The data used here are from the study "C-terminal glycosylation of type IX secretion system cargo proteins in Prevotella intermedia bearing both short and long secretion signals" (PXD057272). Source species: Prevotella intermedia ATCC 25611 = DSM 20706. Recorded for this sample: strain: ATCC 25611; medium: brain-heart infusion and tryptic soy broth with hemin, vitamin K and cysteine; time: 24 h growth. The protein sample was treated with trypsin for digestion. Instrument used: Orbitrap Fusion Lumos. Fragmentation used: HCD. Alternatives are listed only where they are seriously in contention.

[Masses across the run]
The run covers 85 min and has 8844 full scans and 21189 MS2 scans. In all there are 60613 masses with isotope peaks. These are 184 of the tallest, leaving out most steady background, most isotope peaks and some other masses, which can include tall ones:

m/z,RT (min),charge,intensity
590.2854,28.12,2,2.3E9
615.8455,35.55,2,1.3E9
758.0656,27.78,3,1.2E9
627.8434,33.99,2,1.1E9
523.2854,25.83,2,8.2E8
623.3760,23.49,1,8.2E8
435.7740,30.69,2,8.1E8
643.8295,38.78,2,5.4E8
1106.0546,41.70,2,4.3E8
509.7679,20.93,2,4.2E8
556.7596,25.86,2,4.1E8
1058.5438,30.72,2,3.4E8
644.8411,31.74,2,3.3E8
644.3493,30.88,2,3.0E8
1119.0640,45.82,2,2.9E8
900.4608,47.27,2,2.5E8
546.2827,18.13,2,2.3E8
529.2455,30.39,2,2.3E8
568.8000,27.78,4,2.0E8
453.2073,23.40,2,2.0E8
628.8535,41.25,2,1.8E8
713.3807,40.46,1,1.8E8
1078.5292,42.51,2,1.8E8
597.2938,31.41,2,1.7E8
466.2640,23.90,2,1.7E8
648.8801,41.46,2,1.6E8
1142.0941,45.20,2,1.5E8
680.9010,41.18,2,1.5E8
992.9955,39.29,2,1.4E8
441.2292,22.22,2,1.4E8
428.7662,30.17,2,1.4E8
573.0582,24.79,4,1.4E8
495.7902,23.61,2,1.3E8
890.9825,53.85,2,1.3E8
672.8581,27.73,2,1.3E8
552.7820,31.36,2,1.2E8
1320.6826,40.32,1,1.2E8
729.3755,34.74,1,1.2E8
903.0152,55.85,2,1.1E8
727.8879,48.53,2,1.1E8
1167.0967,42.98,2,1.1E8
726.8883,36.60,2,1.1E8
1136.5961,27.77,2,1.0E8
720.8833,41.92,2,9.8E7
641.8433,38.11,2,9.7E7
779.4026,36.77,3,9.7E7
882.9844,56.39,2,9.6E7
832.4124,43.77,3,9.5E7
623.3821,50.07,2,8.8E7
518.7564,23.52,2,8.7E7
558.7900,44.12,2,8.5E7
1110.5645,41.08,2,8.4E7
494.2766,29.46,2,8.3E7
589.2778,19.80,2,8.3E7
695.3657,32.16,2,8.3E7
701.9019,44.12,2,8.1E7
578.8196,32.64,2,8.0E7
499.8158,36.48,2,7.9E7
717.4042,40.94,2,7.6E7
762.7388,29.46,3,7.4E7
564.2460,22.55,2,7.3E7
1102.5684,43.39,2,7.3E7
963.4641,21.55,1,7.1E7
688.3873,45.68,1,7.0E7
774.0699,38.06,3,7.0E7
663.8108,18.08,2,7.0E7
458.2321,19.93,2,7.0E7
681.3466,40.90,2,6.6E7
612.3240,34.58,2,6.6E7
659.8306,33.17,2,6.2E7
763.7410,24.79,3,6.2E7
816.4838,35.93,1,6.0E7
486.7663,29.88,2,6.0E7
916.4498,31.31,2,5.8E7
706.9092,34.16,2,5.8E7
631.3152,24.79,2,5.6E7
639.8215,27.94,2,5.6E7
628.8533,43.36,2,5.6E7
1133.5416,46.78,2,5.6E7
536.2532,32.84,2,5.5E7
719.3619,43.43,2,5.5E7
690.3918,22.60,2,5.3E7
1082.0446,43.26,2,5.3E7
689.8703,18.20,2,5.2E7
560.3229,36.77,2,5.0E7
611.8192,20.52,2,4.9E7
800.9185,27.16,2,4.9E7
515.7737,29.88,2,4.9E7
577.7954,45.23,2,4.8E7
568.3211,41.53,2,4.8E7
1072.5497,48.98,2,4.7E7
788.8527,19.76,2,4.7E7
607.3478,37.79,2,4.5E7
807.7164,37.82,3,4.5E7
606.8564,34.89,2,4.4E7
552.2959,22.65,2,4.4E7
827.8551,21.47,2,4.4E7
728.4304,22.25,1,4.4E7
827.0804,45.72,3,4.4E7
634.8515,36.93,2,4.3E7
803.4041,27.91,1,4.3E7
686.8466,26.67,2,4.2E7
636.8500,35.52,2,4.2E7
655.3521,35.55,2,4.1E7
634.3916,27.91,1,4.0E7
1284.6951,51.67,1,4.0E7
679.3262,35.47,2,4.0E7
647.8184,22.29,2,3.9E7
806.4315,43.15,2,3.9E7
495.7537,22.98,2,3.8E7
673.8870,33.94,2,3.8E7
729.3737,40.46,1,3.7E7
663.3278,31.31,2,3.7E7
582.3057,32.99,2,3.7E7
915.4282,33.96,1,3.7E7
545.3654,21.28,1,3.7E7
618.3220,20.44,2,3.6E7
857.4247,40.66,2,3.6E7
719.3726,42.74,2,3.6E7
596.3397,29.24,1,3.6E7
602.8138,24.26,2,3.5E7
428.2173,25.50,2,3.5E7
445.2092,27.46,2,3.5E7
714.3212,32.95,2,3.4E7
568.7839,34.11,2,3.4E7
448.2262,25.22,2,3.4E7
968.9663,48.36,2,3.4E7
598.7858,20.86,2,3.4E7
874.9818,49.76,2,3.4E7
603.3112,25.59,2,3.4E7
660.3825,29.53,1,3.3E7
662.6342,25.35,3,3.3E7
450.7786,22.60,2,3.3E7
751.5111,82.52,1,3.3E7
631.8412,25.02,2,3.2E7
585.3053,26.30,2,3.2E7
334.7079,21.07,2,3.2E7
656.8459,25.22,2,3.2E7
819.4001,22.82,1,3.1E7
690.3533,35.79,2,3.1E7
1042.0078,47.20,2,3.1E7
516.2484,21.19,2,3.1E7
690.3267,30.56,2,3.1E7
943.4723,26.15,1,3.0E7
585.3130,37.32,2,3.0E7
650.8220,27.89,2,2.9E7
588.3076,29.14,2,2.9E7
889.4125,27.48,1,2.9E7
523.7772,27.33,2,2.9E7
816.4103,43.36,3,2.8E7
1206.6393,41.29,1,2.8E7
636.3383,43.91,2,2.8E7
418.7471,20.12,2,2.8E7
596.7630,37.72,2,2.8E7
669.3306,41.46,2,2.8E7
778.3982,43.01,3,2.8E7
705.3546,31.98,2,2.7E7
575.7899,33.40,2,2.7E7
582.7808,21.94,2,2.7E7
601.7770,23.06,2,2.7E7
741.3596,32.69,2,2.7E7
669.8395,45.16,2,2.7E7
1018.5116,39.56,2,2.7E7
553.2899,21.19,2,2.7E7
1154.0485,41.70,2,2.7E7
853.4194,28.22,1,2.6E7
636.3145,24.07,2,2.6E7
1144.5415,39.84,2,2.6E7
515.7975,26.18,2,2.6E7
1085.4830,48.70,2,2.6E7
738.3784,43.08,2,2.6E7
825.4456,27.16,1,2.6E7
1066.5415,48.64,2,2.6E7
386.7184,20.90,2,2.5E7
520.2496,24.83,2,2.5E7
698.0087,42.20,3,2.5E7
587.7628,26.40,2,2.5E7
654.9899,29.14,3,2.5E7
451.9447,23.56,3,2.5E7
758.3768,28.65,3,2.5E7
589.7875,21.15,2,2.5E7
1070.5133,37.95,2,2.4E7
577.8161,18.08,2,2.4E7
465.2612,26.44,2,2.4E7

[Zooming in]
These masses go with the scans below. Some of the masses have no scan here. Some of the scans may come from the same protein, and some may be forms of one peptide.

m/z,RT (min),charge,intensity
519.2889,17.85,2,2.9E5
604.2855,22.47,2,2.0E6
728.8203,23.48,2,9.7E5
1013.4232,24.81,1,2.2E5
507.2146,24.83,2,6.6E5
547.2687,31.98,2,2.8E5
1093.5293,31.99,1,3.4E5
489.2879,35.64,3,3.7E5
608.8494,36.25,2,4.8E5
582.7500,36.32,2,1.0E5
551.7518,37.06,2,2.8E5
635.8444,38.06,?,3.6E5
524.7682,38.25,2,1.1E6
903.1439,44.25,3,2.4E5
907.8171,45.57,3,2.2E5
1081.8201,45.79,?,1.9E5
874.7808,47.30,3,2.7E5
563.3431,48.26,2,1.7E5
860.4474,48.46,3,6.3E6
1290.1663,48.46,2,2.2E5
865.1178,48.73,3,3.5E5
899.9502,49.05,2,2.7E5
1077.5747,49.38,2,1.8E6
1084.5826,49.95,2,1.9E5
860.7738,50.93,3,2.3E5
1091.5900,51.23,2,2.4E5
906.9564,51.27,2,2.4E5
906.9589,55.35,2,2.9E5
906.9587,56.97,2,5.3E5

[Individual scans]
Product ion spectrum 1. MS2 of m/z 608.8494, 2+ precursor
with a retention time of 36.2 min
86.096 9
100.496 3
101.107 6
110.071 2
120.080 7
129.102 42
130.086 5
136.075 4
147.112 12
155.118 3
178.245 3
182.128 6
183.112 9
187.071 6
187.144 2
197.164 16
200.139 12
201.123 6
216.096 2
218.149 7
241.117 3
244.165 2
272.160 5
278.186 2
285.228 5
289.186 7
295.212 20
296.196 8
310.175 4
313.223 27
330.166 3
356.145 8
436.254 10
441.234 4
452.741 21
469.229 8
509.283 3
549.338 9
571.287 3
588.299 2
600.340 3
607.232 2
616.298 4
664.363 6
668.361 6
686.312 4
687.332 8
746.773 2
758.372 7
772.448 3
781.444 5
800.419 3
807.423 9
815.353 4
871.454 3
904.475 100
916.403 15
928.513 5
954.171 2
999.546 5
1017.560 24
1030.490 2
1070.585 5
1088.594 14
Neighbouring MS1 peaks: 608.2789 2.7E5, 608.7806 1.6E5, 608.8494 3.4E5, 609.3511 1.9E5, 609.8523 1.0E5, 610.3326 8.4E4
Peak identities: 904.475 y8; 129.102 y1-H2O; 313.223 b3; 1017.560 y9; 452.741 y8++; 295.212 b3-H2O; 1088.594 y10; 147.112 y1; 200.139 b2; 436.254 y4; 86.096 Imm-L/I; 549.338 y5; 183.112 b2-NH3; 807.423 y7; 469.229 int. LPE(+14.02)D; 687.332 int. PE(+14.02)DIFA; 296.196 b3-NH3; 356.145 int. PE(+14.02)D; 289.186 y3; 218.149 y2; 120.080 Imm-F; 668.361 b6; 182.128 b2-H2O; 101.107 a1; 201.123 y2-NH3; 664.363 y6; 1070.585 b10; 130.086 y1-NH3; 781.444 b7; 928.513 b8; 285.228 a3; 272.160 y3-NH3; 999.546 b9; 616.298 int. PE(+14.02)DIF; 600.340 prec-NH3++; 509.283 y9++; 241.117 int. PE(+14.02)
Candidate: KALPE(+14.02)DIFAAK (prob. 90%)

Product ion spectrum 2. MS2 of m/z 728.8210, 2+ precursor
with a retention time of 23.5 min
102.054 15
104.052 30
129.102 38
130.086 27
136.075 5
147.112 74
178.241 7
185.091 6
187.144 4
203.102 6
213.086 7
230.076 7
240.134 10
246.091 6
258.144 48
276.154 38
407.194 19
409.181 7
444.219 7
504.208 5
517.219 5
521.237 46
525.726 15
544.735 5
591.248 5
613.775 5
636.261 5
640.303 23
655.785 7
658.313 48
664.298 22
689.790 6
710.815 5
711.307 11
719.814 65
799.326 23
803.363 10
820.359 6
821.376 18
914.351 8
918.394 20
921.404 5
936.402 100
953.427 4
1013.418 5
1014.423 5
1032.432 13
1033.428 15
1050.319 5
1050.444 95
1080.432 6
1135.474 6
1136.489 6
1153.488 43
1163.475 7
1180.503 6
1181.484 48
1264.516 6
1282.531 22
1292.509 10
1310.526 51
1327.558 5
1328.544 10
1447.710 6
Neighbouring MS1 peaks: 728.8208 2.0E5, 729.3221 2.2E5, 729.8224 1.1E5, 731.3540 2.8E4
Peak identities: 936.402 b8; 1050.444 b9; 147.112 y1; 719.814 prec-H2O++; 1310.526 b11; 658.313 b6; 1181.484 b10; 258.144 y2-H2O; 521.237 y4; 1153.488 a10; 129.102 y1-H2O; 276.154 y2; 104.052 Imm-M; 130.086 y1-NH3; 640.303 b6-H2O; 799.326 y6; 664.298 y11++; 1282.531 a11; 918.394 b8-H2O; 407.194 y3; 821.376 b7; 102.054 a1; 1033.428 b9-NH3; 525.726 b9++; 1032.432 b9-H2O; 1292.509 b11-H2O; 803.363 b7-H2O; 914.351 y7; 444.219 b4; 230.076 int. DN; 1163.475 b10-H2O; 213.086 b2-H2O; 655.785 y11-NH3++; 246.091 int. NM; 203.102 a2; 1014.423 y8 iso1; 504.208 y4-NH3; 636.261 y5; 591.248 b10++; 613.775 y10++; 136.075 Imm-Y; 1013.418 y8
Candidate: ETGRVDYDNMEK (prob. 99%)

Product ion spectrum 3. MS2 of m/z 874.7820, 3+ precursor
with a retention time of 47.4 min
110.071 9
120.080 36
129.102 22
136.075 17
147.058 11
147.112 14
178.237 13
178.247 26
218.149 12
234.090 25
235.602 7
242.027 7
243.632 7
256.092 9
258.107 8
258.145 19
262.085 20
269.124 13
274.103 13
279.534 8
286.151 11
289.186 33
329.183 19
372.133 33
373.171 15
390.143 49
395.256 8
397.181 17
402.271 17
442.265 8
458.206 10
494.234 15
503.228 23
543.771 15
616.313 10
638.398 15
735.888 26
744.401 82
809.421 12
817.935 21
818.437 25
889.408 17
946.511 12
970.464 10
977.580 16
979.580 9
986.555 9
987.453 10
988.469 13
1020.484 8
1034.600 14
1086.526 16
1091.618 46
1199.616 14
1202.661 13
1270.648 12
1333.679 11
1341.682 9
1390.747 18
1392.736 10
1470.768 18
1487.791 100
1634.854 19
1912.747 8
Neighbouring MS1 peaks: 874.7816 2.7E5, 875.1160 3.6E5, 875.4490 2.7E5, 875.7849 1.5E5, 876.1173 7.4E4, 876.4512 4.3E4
Peak identities: 1487.791 y15; 744.401 y15++; 390.143 b3; 1091.618 y11; 120.080 Imm-F; 372.133 b3-H2O; 289.186 y3; 735.888 y15-NH3++; 818.437 y16++ iso1; 234.090 a2; 503.228 b4; 129.102 y1-H2O; 817.935 y16++; 262.085 b2; 329.183 int. SQL; 1634.854 y16; 258.145 int. SAV; 1390.747 y14; 1470.768 y15-NH3; 397.181 int. PGNQ; 889.408 b8; 402.271 y4; 977.580 y9; 373.171 int. DSAV; 638.398 y6; 147.112 y1; 1034.600 y10; 274.103 int. DSA; 1202.661 y12-NH3; 269.124 int. PGN; 988.469 b9; 809.421 y16-NH3++; 946.511 y19++; 218.149 y2; 147.058 a1; 616.313 b5; 970.464 b9-H2O; 110.071 Imm-H; 256.092 int. DSA-H2O; 442.265 int. SQLL
Candidate: (+43.01)-MSQLLDSAVFPGNQGGPLEHVIAAK (prob. 75%)

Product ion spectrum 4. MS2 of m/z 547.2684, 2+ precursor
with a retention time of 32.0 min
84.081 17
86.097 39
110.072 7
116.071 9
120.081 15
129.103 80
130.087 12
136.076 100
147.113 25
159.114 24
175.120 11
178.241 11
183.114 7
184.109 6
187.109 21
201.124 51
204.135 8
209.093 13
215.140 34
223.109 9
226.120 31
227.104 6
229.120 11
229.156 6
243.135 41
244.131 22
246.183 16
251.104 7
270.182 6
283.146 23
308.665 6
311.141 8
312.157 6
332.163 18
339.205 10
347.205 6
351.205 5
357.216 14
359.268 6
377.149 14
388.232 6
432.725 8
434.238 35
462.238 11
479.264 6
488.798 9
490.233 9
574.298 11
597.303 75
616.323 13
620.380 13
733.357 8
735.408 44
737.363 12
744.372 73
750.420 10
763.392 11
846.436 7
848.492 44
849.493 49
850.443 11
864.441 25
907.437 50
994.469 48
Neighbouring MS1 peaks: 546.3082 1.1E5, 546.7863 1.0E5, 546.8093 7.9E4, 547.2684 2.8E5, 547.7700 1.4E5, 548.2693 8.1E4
Peak identities: 136.076 Imm-Y; 597.303 y5; 744.372 y6; 907.437 y7; 994.469 y8; 434.238 y4; 159.114 a2; 187.109 b2; 332.163 b3-H2O; 120.081 Imm-F; 175.120 y1; 347.205 y3
Candidate: VSYFYSATR (prob. 99%)
Looks chimeric with: DKLDNFIVK/2 at m/z 546.31, with 147.113 y1; 244.131 b2; 246.183 y2; 357.216 b3; 359.268 y3; 620.380 y5; 733.357 b6; 735.408 y6; 846.436 b7; 848.492 y7

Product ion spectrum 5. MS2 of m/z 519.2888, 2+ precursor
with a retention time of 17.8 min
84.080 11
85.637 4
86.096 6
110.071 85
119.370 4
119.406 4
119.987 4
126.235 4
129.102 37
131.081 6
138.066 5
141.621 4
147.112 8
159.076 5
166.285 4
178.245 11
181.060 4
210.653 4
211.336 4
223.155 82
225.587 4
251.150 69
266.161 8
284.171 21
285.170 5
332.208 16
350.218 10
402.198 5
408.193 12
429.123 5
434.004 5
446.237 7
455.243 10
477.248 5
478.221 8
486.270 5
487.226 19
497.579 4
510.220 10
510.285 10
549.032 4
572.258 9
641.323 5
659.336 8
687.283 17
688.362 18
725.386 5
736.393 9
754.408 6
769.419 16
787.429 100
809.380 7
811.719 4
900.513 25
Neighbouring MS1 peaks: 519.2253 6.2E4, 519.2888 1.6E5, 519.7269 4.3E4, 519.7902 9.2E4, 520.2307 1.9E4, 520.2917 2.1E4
Peak identities: 787.429 y7; 110.071 Imm-H; 223.155 a2; 251.150 b2; 129.102 y1-H2O; 900.513 y8; 284.171 y2; 688.362 y6; 769.419 y7-H2O; 332.208 b3-H2O; 84.080 Imm-K-NH3; 350.218 b3; 510.285 prec-H2O++; 736.393 b7-H2O; 147.112 y1; 266.161 y2-H2O; 446.237 b8++; 754.408 b7; 86.096 Imm-L/I; 486.270 y4
Candidate: HIVTTTTHK (prob. 99%)

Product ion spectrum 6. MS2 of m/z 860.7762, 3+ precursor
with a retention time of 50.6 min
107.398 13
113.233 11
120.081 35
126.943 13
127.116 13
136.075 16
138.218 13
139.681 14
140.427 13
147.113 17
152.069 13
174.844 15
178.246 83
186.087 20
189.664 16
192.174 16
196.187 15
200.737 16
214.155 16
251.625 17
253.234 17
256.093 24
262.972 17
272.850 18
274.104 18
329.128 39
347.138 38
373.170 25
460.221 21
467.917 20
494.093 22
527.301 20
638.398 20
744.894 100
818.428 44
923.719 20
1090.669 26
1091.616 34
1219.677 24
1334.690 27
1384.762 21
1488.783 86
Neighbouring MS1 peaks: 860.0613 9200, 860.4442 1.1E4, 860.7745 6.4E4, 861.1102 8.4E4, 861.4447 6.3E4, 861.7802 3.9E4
Peak identities: 744.894 y15++; 1488.783 y15; 818.428 y16++; 329.128 b3-H2O; 347.138 b3; 120.081 Imm-F; 1091.616 y11; 1334.690 y13; 373.170 int. DSAV; 1219.677 y12; 256.093 int. DSA-H2O; 460.221 b4; 638.398 y6; 186.087 int. QG; 274.104 int. DSA; 147.113 y1
Candidate: MSQLLDSAVFPGN(+0.98)QGGPLEHVIAAK (prob. 85%)

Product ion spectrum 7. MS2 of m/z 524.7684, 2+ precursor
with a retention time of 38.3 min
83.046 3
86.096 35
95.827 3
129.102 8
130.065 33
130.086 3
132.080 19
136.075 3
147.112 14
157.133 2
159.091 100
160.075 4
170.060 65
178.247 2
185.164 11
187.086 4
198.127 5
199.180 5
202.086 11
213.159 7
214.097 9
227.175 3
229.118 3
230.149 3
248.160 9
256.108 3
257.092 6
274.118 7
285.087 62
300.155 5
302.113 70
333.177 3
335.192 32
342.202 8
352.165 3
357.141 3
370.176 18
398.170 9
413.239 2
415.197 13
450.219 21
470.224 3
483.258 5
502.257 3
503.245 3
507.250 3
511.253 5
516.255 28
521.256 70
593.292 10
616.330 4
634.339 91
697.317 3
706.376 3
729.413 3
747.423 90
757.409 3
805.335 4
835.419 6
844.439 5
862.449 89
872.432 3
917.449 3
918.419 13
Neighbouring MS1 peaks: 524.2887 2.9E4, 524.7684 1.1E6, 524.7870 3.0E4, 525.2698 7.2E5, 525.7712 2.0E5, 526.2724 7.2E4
Peak identities: 159.091 Imm-W; 634.339 y6; 747.423 y7; 862.449 y8; 302.113 b2; 521.256 y5; 86.096 Imm-L/I; 335.192 y3; 516.255 prec-NH3++; 450.219 y4; 147.112 y1; 415.197 b3; 248.160 y2; 342.202 int. DII; 129.102 y1-H2O; 274.118 a2; 300.155 int. IAD; 844.439 y8-H2O; 199.180 int. II-CO; 616.330 y6-H2O; 729.413 y7-H2O; 503.245 y5-H2O; 227.175 int. II; 229.118 int. DI; 130.086 y1-NH3; 230.149 y2-H2O; 413.239 int. DIIA
Candidate: WDIIADSTK (prob. 99%)

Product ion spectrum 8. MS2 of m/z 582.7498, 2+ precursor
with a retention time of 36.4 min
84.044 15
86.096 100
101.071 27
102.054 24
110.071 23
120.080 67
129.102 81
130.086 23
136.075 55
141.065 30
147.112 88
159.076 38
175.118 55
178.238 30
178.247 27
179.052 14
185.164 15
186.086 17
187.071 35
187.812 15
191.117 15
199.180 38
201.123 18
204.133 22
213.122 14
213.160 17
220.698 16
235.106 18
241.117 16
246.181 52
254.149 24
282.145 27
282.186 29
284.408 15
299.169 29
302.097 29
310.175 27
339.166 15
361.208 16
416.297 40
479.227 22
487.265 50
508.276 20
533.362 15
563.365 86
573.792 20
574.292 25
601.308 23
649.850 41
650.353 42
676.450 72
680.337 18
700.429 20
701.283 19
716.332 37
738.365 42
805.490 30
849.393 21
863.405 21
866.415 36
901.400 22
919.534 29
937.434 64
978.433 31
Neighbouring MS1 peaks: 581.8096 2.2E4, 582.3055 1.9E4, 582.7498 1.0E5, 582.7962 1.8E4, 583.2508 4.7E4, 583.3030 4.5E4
Peak identities: 147.112 y1; 129.102 y1-H2O; 120.080 Imm-F; 487.265 y4; 159.076 a2; 716.332 y6; 187.071 b2; 978.433 y8; 302.097 b3; 102.054 Imm-E; 601.308 y5; 130.086 y1-NH3; 204.133 y2; 863.405 y7; 84.044 Imm-E-H2O
Candidate: GEDFDNPWGK (prob. 99%)

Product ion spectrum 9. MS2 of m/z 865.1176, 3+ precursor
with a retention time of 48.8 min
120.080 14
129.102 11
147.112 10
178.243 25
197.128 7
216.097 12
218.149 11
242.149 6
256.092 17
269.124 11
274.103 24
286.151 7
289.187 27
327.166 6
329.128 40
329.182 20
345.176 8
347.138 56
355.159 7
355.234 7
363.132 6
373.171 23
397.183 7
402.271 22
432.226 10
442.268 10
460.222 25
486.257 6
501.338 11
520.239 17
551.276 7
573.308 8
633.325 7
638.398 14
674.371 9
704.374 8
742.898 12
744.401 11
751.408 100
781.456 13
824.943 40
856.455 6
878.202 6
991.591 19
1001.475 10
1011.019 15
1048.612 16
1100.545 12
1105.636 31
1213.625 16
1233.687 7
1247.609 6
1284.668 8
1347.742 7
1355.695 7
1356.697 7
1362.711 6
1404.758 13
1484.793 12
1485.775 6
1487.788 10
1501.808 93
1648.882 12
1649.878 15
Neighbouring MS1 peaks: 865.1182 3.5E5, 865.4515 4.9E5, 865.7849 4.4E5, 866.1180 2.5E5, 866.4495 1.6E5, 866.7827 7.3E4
Relative to scan 6, the neutral mass is about 13.02 Da heavier. Recurring here: that scan's b3, b4, y1 and y6. Shifted by that mass, divided by the ion's charge: that scan's y13 to 1347.742, y15 to 1501.808, y15++ to 751.408, y16++ to 824.943.
Peak identities: 751.408 y15++; 1501.808 y15; 347.138 b3; 824.943 y16++; 329.128 b3-H2O; 1105.636 y11; 289.187 y3; 460.222 b4; 274.103 int. DSA; 373.171 int. DSAV; 402.271 y4; 329.182 int. SQL; 991.591 y9; 256.092 int. DSA-H2O; 1048.612 y10; 1649.878 y16 iso1; 1011.019 y20++; 638.398 y6; 120.080 Imm-F; 1404.758 y14; 781.456 y7; 1484.793 y15-NH3; 1648.882 y16; 742.898 y15-NH3++; 216.097 int. SQ; 129.102 y1-H2O; 501.338 y5; 269.124 int. PGN; 218.149 y2; 147.112 y1; 432.226 a4; 442.268 int. SQLL; 674.371 y13++; 573.308 b5; 397.183 int. PGNQ; 1233.687 y12; 1347.742 y13; 355.234 int. QLL; 242.149 int. QL
Candidate: MSQLLDSAVFPGNQGGPLE(+14.02)HVIAAK (prob. 90%)

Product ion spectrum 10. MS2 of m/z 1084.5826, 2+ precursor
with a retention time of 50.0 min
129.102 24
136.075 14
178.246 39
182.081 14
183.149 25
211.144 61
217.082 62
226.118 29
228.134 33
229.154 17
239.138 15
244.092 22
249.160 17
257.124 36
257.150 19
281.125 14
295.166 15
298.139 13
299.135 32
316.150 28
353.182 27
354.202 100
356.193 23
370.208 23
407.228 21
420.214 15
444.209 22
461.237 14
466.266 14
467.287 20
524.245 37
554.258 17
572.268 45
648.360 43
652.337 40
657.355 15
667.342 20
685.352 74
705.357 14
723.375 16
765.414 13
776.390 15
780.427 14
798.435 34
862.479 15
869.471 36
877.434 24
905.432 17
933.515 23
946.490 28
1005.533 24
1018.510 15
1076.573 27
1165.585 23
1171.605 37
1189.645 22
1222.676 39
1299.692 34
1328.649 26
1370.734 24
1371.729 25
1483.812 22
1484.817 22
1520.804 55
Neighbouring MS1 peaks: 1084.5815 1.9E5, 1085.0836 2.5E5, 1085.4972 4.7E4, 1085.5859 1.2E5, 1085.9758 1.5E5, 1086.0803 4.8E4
Peak identities: 354.202 int. PLE(+14.02); 685.352 b6; 217.082 b2; 211.144 int. PL; 1520.804 b14; 572.268 b5; 648.360 y5; 1222.676 b11; 1171.605 y10; 524.245 int. PQPSN; 869.471 b8; 257.124 int. QQ; 798.435 b7; 1299.692 y11; 228.134 int. VQ; 299.135 int. PSN; 226.118 int. PQ; 946.490 y8; 316.150 b3; 1371.729 y12 iso1; 183.149 int. PL-CO; 1370.734 y12; 370.208 int. QQL; 356.193 int. VQQ; 1484.817 y13 iso1; 444.209 b4; 1483.812 y13; 667.342 b6-H2O; 467.287 int. PLE(+14.02)L; 257.150 int. LE(+14.02); 229.154 int. LE(+14.02)-CO; 554.258 b5-H2O; 295.166 y2; 239.138 int. LE(+14.02)-H2O; 420.214 y3-H2O; 657.355 a6; 780.427 b7-H2O; 136.075 Imm-Y; 182.081 y1; 281.125 int. PSN-H2O; 298.139 b3-H2O
Candidate: SEVQQLLAKPQPSNPLE(+14.02)LY (prob. 90%)

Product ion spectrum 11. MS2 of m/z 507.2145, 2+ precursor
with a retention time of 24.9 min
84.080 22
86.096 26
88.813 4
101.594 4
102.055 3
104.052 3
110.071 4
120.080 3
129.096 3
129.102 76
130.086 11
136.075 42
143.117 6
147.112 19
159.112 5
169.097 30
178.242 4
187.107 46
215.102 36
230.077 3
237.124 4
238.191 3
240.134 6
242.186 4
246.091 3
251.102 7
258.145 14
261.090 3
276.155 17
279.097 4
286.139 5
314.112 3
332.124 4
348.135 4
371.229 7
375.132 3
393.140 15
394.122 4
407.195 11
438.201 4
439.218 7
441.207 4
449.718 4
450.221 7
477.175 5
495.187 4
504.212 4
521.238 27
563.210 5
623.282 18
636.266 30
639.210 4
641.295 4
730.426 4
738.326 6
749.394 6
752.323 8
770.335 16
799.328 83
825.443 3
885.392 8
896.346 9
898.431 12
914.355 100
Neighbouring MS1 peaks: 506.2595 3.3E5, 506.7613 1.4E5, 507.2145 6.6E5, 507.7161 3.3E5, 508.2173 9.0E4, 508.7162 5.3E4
Compared with scan 2, the neutral mass is about 443.21 Da lighter. Shared peaks include that scan's y1, y2, y3, y4, y5, y6 and y7. Moved by the same mass: that scan's b6 to 215.102 (b2 here).
Peak identities: 914.355 y7; 799.328 y6; 129.102 y1-H2O; 187.107 a2; 136.075 Imm-Y; 215.102 b2; 636.266 y5; 521.238 y4; 84.080 Imm-K-NH3; 147.112 y1; 276.155 y2; 393.140 int. YDN; 258.145 y2-H2O; 407.195 y3; 130.086 y1-NH3; 896.346 y7-H2O; 251.102 int. DY-CO; 279.097 int. DY; 504.212 y4-NH3; 394.122 int. DYD; 261.090 int. ME; 104.052 Imm-M; 102.055 Imm-E; 230.077 int. DN; 246.091 int. NM; 375.132 int. NME
Candidate: VDYDNMEK (prob. 99%)

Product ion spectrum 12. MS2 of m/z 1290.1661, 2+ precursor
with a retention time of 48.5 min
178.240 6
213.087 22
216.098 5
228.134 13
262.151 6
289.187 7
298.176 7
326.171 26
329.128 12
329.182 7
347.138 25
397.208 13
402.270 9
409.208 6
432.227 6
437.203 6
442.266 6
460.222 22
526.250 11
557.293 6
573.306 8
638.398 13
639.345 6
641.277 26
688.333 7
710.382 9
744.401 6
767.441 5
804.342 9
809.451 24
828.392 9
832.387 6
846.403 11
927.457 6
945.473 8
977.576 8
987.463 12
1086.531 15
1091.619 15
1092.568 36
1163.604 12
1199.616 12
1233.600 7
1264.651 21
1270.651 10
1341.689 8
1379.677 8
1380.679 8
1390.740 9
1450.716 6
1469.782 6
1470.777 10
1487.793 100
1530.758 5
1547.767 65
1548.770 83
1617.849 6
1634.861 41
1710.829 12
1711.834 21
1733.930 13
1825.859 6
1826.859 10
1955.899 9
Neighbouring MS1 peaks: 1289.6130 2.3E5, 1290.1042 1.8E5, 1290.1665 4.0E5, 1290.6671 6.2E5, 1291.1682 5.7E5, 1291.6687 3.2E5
Against scan 6, this peptide measures about 0.99 Da lighter. Shared peaks include scan 6's b3, b4, y6 and y11. Moved by the same mass, divided by the ion's charge: that scan's y15 to 1487.793, y15++ to 744.401.
Peak identities: 1487.793 y15; 1634.861 y16; 347.138 b3; 460.222 b4; 1091.619 y11; 1733.930 y17; 638.398 y6; 397.208 int. GPLE; 329.128 b3-H2O; 846.403 b8; 1470.777 y15-NH3; 828.392 b8-H2O; 1390.740 y14; 402.270 y4; 573.306 b5; 945.473 b9; 977.576 y9; 688.333 b6; 329.182 int. SQL; 289.187 y3; 927.457 b9-H2O; 1469.782 y15-H2O; 1617.849 y16-NH3; 744.401 y15++; 442.266 int. SQLL; 432.227 a4; 767.441 y7
Candidate: MSQLLDSAVFPGNQGGPLEHVIAAK (prob. 99%)

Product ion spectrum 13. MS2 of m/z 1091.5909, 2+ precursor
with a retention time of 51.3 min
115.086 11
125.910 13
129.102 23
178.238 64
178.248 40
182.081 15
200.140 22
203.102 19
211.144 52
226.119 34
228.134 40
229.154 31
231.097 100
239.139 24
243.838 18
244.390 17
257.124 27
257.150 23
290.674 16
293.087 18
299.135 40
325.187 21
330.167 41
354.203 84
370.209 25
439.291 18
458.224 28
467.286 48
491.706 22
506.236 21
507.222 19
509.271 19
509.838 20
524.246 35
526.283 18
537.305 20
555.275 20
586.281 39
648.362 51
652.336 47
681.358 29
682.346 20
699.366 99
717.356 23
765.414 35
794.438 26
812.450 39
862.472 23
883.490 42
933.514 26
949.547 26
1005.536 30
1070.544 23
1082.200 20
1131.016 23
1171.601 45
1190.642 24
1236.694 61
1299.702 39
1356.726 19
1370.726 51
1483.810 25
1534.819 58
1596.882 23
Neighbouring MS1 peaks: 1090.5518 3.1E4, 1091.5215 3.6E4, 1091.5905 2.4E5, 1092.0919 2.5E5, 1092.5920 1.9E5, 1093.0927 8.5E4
Relative to scan 10, the neutral mass is about 14.02 Da heavier. Shared peaks include scan 10's y1, y5, y10, y11, y12 and y13. Moved by the same mass: scan 10's b2 to 231.097, b3 to 330.167, b4 to 458.224, b5 to 586.281, b6 to 699.366.
Peak identities: 231.097 b2; 699.366 b6; 354.203 int. PLE(+14.02); 1236.694 b11; 1534.819 b14; 211.144 int. PL; 648.362 y5; 1370.726 y12; 467.286 int. PLE(+14.02)L; 1171.601 y10; 883.490 b8; 330.167 b3; 299.135 int. PSN; 228.134 int. VQ; 812.450 b7; 586.281 b5; 1299.702 y11; 524.246 int. PQPSN; 226.119 int. PQ; 229.154 int. LE(+14.02)-CO; 681.358 b6-H2O; 458.224 b4; 257.124 int. QQ; 794.438 b7-H2O; 1483.810 y13; 370.209 int. QQL; 239.139 int. LE(+14.02)-H2O; 257.150 int. LE(+14.02); 1596.882 y14; 200.140 int. AK; 325.187 int. NPL; 682.346 b6-NH3; 509.271 int. PSNPL; 203.102 a2; 182.081 y1
Candidate: SE(+14.02)VQQLLAKPQPSNPLE(+14.02)LY (prob. 90%)

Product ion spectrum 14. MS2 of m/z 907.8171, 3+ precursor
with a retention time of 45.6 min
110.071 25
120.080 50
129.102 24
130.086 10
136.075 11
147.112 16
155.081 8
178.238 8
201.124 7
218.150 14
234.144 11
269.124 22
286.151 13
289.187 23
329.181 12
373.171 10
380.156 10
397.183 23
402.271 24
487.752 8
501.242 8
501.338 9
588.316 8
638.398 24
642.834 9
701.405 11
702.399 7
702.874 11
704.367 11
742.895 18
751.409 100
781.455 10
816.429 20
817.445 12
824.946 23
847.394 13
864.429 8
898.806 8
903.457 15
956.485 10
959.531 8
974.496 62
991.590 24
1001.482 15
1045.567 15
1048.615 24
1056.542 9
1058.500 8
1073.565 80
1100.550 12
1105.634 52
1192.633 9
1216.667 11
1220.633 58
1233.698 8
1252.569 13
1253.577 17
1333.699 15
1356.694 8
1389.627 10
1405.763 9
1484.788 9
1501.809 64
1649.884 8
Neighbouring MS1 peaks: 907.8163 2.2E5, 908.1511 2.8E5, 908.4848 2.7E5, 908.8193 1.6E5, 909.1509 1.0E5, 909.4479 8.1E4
Against scan 9, the neutral mass is about 128.10 Da heavier. Shared peaks include scan 9's y7, y9, y10, y11, y12, y15, y15++ and y16++. Shifted by that mass: scan 9's b4 to 588.316 (b5 here), b5 to 701.405 (b6 here).
Peak identities: 751.409 y15++; 1073.565 b10; 1501.809 y15; 974.496 b9; 1220.633 b11; 1105.634 y11; 120.080 Imm-F; 110.071 Imm-H; 638.398 y6; 129.102 y1-H2O; 402.271 y4; 991.590 y9; 1048.615 y10; 289.187 y3; 824.946 y16++; 397.183 int. PGNQ; 269.124 int. PGN; 816.429 b7; 742.895 y15-NH3++; 147.112 y1; 903.457 b8; 1045.567 a10; 218.150 y2; 286.151 b5-NH3++; 329.181 int. SQL; 1216.667 y12-NH3; 701.405 b6; 956.485 b9-H2O; 781.455 y7; 130.086 y1-NH3; 373.171 int. DSAV; 501.338 y5; 1484.788 y15-NH3; 1192.633 a11; 1056.542 b10-NH3; 155.081 int. PG; 487.752 b9++; 1356.694 b13-H2O; 588.316 b5; 1233.698 y12; 201.124 y2-NH3
Candidate: KMSQLLDSAVFPGNQGGPLE(+14.02)HVIAAK (prob. 90%)

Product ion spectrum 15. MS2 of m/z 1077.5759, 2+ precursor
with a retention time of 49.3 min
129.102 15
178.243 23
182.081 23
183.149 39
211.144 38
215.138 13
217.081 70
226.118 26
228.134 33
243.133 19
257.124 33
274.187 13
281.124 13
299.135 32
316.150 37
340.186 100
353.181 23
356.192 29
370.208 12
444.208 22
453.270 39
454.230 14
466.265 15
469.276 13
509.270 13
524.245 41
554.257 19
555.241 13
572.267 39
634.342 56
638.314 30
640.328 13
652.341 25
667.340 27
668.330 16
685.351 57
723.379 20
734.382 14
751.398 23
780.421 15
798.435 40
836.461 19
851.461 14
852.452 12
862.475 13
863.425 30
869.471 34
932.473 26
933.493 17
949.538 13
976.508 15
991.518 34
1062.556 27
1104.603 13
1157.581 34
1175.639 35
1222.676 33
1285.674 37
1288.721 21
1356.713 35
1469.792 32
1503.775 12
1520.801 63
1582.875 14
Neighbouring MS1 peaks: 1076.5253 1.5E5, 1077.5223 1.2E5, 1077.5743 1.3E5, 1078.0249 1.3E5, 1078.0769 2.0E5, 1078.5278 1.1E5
Against scan 10, the neutral mass is about 14.01 Da lighter. The peaks in common include scan 10's b4, b5, b6, b7, b8, b11, b14 and y1. Shifted by that mass: scan 10's y5 to 634.342, y8 to 932.473, y10 to 1157.581, y11 to 1285.674, y12 to 1356.713.
Peak identities: 340.186 int. PLE; 217.081 b2; 1520.801 b14; 685.351 b6; 634.342 y5; 524.245 int. PQPSN; 798.435 b7; 453.270 int. PLEL; 183.149 int. PL-CO; 572.267 b5; 211.144 int. PL; 1285.674 y11; 316.150 b3; 1356.713 y12; 1157.581 y10; 869.471 b8; 257.124 int. QQ; 1222.676 b11; 228.134 int. VQ; 1469.792 y13; 299.135 int. PSN; 638.314 int. PSNPLE; 356.192 int. VQQ; 667.340 b6-H2O; 932.473 y8; 226.118 int. PQ; 182.081 y1; 444.208 b4; 554.257 b5-H2O; 243.133 int. LE; 780.421 b7-H2O; 1582.875 y14; 851.461 b8-H2O; 454.230 int. NPLE; 555.241 b5-NH3; 469.276 int. VQQL; 215.138 int. LE-CO; 281.124 int. PSN-H2O; 509.270 int. PSNPL; 370.208 int. QQL; 1503.775 b14-NH3
Candidate: SEVQQLLAKPQPSNPLELY (prob. 99%)

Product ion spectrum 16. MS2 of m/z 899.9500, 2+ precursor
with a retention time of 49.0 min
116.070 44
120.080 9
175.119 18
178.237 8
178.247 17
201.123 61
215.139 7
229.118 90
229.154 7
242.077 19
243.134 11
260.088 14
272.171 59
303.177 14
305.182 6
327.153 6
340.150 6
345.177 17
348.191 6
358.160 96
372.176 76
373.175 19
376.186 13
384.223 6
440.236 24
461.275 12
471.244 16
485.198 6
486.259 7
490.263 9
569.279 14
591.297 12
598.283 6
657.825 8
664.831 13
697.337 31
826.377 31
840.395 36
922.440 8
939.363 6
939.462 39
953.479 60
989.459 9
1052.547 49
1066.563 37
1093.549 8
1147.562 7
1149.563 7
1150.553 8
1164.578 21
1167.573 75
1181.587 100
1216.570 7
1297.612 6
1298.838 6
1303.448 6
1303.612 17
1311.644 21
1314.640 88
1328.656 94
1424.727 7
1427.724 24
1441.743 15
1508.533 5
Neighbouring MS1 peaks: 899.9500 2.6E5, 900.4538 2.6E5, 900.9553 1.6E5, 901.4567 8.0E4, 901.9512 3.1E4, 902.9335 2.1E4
Peak identities: -
Candidate: no peptide assigned

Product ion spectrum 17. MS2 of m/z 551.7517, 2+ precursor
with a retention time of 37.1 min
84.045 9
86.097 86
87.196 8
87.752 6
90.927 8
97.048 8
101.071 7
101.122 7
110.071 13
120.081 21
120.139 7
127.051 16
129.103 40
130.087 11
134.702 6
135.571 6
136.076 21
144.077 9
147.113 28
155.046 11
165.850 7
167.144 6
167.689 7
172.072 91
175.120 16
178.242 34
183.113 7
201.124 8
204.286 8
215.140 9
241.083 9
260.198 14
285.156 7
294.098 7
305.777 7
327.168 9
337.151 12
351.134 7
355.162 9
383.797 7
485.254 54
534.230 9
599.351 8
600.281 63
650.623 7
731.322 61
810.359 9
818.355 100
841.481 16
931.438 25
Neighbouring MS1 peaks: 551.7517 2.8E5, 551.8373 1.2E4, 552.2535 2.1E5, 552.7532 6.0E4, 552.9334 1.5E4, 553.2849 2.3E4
Peak identities: 818.355 y6; 172.072 b2; 86.097 Imm-L/I; 600.281 y4; 731.322 y5; 485.254 y3; 931.438 y7; 120.081 Imm-F; 136.076 Imm-Y; 175.120 y1; 155.046 b2-NH3; 144.077 a2; 355.162 b4-NH3; 201.124 int. LS; 285.156 b3; 183.113 int. LS-H2O
Candidate: GNLSMDFYR (prob. 99%)

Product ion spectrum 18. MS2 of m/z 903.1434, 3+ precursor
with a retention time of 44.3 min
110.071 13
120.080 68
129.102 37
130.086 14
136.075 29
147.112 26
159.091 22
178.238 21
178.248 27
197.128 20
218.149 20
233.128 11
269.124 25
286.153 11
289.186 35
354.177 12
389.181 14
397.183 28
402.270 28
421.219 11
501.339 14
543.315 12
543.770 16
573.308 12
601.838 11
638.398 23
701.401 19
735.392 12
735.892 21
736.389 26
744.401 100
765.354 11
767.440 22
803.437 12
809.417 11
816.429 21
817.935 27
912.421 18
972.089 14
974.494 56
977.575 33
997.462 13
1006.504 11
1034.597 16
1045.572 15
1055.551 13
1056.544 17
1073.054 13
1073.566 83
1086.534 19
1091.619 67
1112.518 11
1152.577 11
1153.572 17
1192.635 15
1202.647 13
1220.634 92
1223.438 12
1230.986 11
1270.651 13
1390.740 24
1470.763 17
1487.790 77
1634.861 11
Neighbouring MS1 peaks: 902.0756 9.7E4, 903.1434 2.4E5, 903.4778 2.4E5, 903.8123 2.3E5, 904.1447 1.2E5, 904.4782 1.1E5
Relative to scan 14, the neutral mass is about 14.02 Da lighter. The peaks in common include that scan's b10, b11, y1, y2, y3, y4, y5 and y6. Moved by the same mass: that scan's y7 to 767.440, y9 to 977.575, y10 to 1034.597, y11 to 1091.619, y15 to 1487.790.
Peak identities: 744.401 y15++; 1220.634 b11; 1073.566 b10; 1487.790 y15; 120.080 Imm-F; 1091.619 y11; 974.494 b9; 129.102 y1-H2O; 289.186 y3; 977.575 y9; 397.183 int. PGNQ; 402.270 y4; 817.935 y16++; 147.112 y1; 736.389 y15-NH3++ iso1; 269.124 int. PGN; 1390.740 y14; 638.398 y6; 767.440 y7; 735.892 y15-NH3++; 816.429 b7; 218.149 y2; 701.401 b6; 1056.544 b10-NH3; 1153.572 b22++; 1034.597 y10; 1192.635 a11; 1045.572 a10; 501.339 y5; 130.086 y1-NH3; 1055.551 b10-H2O; 110.071 Imm-H; 735.392 y15-H2O++; 809.417 y16-NH3++; 1634.861 y16
Candidate: KMSQLLDSAVFPGNQGGPLEHVIAAK (prob. 99%)

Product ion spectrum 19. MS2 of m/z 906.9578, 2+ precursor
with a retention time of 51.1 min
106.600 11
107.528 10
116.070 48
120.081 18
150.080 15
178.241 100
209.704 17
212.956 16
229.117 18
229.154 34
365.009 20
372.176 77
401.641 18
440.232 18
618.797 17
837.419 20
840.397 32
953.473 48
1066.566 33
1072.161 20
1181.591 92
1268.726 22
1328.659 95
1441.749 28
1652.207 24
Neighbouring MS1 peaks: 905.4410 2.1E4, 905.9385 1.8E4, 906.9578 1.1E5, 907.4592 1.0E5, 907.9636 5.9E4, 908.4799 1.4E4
Peak identities: 1328.659 y10; 1181.591 y9; 372.176 b3; 953.473 y7; 1066.566 y8; 840.397 y6; 1441.749 y11; 229.117 b2; 120.081 Imm-F; 440.232 y3
Candidate: DLE(+14.02)IFDLIE(+14.02)QEHQR (prob. 45%); else DLE(+14.02)IFDLIEQE(+14.02)HQR (prob. 45%)

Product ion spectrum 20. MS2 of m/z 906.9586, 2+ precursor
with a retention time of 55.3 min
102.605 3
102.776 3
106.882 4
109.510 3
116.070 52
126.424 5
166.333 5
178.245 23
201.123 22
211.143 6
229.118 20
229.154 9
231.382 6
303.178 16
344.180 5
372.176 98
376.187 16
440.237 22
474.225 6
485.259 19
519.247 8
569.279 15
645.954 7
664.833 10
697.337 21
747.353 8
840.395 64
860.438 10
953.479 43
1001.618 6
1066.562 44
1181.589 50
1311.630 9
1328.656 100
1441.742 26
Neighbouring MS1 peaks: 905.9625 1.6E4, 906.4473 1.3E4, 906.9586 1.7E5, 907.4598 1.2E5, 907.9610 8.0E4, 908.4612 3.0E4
Peak identities: 1328.656 y10; 372.176 b3; 840.395 y6; 1181.589 y9; 1066.562 y8; 953.479 y7; 1441.742 y11; 201.123 a2; 440.237 y3; 697.337 y5; 229.118 b2; 485.259 b4; 376.187 int. IFD; 303.178 y2; 569.279 y4; 664.833 y10++; 860.438 b7; 1311.630 y10-NH3; 519.247 int. E(+14.02)IFD; 747.353 b6; 344.180 a3
Candidate: DLE(+14.02)IFDLIE(+14.02)QEHQR (prob. 90%)

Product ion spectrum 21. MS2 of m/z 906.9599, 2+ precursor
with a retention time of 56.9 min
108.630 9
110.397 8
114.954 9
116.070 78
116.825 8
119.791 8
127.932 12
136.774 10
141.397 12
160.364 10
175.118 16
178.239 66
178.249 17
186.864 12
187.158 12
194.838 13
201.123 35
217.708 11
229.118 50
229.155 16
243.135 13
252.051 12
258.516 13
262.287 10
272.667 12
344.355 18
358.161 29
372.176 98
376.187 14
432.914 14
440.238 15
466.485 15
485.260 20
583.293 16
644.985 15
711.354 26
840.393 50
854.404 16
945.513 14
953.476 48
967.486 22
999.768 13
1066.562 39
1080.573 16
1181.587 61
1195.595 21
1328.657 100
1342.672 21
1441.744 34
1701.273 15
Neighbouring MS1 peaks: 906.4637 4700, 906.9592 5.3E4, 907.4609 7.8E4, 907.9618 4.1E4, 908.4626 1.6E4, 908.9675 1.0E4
Same precursor as scan 20, but 2 min later. A modification may sit on another residue here, which would move the fragments between the two sites. The peaks in common include that scan's b4, y3, y6, y7, y8, y9, y10 and y11.
Peak identities: 1328.657 y10; 372.176 b3; 1181.587 y9; 840.393 y6; 229.118 b2; 953.476 y7; 1066.562 y8; 201.123 a2; 1441.744 y11; 711.354 y5; 485.260 b4; 583.293 y4; 175.118 y1; 440.238 y3; 376.187 int. IFD; 243.135 int. IE
Candidate: DLE(+14.02)IFDLIEQE(+14.02)HQR (prob. 85%); else D(+14.02)LEIFDLIEQE(+14.02)HQR (prob. 5%)

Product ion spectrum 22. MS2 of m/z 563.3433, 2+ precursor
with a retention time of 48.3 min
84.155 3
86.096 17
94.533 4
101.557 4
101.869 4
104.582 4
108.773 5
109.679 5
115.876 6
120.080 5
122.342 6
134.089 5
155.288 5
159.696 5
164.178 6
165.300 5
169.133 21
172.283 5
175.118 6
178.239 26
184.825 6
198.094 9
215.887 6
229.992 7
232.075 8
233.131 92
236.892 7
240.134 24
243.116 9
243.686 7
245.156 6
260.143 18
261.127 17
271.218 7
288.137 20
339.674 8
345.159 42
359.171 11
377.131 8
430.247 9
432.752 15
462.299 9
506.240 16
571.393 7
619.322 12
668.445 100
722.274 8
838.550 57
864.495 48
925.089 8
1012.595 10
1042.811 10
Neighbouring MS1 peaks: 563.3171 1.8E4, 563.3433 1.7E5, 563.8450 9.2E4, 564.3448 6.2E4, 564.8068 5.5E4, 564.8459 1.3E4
Peak identities: 668.445 y6; 838.550 y8; 345.159 b3; 288.137 b2; 260.143 a2; 86.096 Imm-L/I; 1012.595 y9; 571.393 y5; 175.118 y1
Candidate: LC(+71.04)GLPGLILR (prob. 90%)

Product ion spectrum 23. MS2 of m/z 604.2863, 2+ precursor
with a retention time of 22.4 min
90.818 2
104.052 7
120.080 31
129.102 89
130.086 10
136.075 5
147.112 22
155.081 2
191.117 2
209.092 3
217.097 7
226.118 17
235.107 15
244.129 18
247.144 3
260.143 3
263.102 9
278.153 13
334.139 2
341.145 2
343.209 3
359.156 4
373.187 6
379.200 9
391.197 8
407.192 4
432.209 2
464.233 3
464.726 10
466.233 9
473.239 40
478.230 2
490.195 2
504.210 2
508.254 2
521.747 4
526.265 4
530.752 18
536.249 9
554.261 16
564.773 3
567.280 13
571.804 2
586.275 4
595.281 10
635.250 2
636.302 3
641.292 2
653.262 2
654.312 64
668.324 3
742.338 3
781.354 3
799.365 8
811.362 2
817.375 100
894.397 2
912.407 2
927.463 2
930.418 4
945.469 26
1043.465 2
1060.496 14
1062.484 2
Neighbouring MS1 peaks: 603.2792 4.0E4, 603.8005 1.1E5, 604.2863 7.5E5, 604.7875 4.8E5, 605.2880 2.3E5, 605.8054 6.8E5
Peak identities: 817.375 y7; 129.102 y1-H2O; 654.312 y6; 473.239 y8++; 120.080 Imm-F; 945.469 y8; 147.112 y1; 244.129 int. DK; 530.752 y9++; 554.261 b4; 235.107 a2; 1060.496 y9; 567.280 y5; 278.153 y2; 130.086 y1-NH3; 464.726 y8-NH3++; 595.281 prec-H2O++; 263.102 b2; 466.233 y4; 379.200 y3; 536.249 b4-H2O; 799.365 y7-H2O; 391.197 b3; 104.052 Imm-M; 373.187 b3-H2O; 136.075 Imm-Y; 526.265 a4; 930.418 b8; 407.192 int. DKY; 521.747 y9-H2O++; 260.143 y2-H2O; 636.302 y6-H2O; 742.338 b6; 464.233 y8-H2O++; 912.407 b8-H2O; 811.362 b7-H2O; 641.292 b5; 927.463 y8-H2O
Candidate: FDKYSTSTMK (prob. 99%)

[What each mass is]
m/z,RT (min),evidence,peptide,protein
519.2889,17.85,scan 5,HIVTTTTHK,glyA
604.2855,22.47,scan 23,FDKYSTSTMK,GLPGLI family protein (A0A2A6EHB8)
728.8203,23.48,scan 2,ETGRVDYDNMEK,glyA
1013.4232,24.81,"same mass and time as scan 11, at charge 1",VDYDNMEK,glyA
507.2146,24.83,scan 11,VDYDNMEK,glyA
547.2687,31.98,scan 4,VSYFYSATR,GLPGLI family protein (A0A2A6EHB8)
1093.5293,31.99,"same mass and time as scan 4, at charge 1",VSYFYSATR,GLPGLI family protein (A0A2A6EHB8)
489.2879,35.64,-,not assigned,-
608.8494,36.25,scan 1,KALPE(+14.02)DIFAAK,GLPGLI family protein (A0A2A6EHB8)
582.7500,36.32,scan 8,GEDFDNPWGK,glyA
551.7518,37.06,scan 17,GNLSMDFYR,GLPGLI family protein (A0A2A6EHB8)
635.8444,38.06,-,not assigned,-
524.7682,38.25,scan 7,WDIIADSTK,GLPGLI family protein (A0A2A6EHB8)
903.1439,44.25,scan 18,KMSQLLDSAVFPGNQGGPLEHVIAAK,glyA
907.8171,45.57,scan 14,KMSQLLDSAVFPGNQGGPLE(+14.02)HVIAAK,glyA
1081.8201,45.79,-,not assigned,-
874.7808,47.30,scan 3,(+43.01)-MSQLLDSAVFPGNQGGPLEHVIAAK (uncertain),"glyA, if the peptide is right"
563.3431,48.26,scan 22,LC(+71.04)GLPGLILR,GLPGLI family protein (A0A2A6EHB8)
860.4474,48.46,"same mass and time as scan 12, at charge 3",MSQLLDSAVFPGNQGGPLEHVIAAK,glyA
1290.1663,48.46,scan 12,MSQLLDSAVFPGNQGGPLEHVIAAK,glyA
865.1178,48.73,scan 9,MSQLLDSAVFPGNQGGPLE(+14.02)HVIAAK,glyA
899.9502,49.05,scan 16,not assigned,-
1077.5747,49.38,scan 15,SEVQQLLAKPQPSNPLELY,GLPGLI family protein (A0A2A6EHB8)
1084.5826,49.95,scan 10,SEVQQLLAKPQPSNPLE(+14.02)LY,GLPGLI family protein (A0A2A6EHB8)
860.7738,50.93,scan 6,MSQLLDSAVFPGN(+0.98)QGGPLEHVIAAK,glyA
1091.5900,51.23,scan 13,SE(+14.02)VQQLLAKPQPSNPLE(+14.02)LY,GLPGLI family protein (A0A2A6EHB8)
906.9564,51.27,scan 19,DLE(+14.02)IFDLIE(+14.02)QEHQR (site uncertain),glyA
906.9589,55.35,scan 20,DLE(+14.02)IFDLIE(+14.02)QEHQR,glyA
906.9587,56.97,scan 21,DLE(+14.02)IFDLIEQE(+14.02)HQR (site uncertain),glyA

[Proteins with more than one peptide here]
- Scans 1, 4, 7, 10, 13, 15, 17, 22 and 23: 7 peptides of GLPGLI family protein (CLI71_02905, A0A2A6EHB8). These scans cover residues 72-80, 106-114, 143-151, 187-196, 226-235, 243-253 and 265-283 of its 283 residues.
- Scans 2, 5, 6, 8, 9, 11, 12, 14, 18, 19, 20 and 21: 7 peptides of Serine hydroxymethyltransferase (glyA, A0A0T7ANI8). These scans cover residues 4-17, 142-153, 214-222, 235-244 and 253-278 of its 426 residues. Scan 3 may belong here too.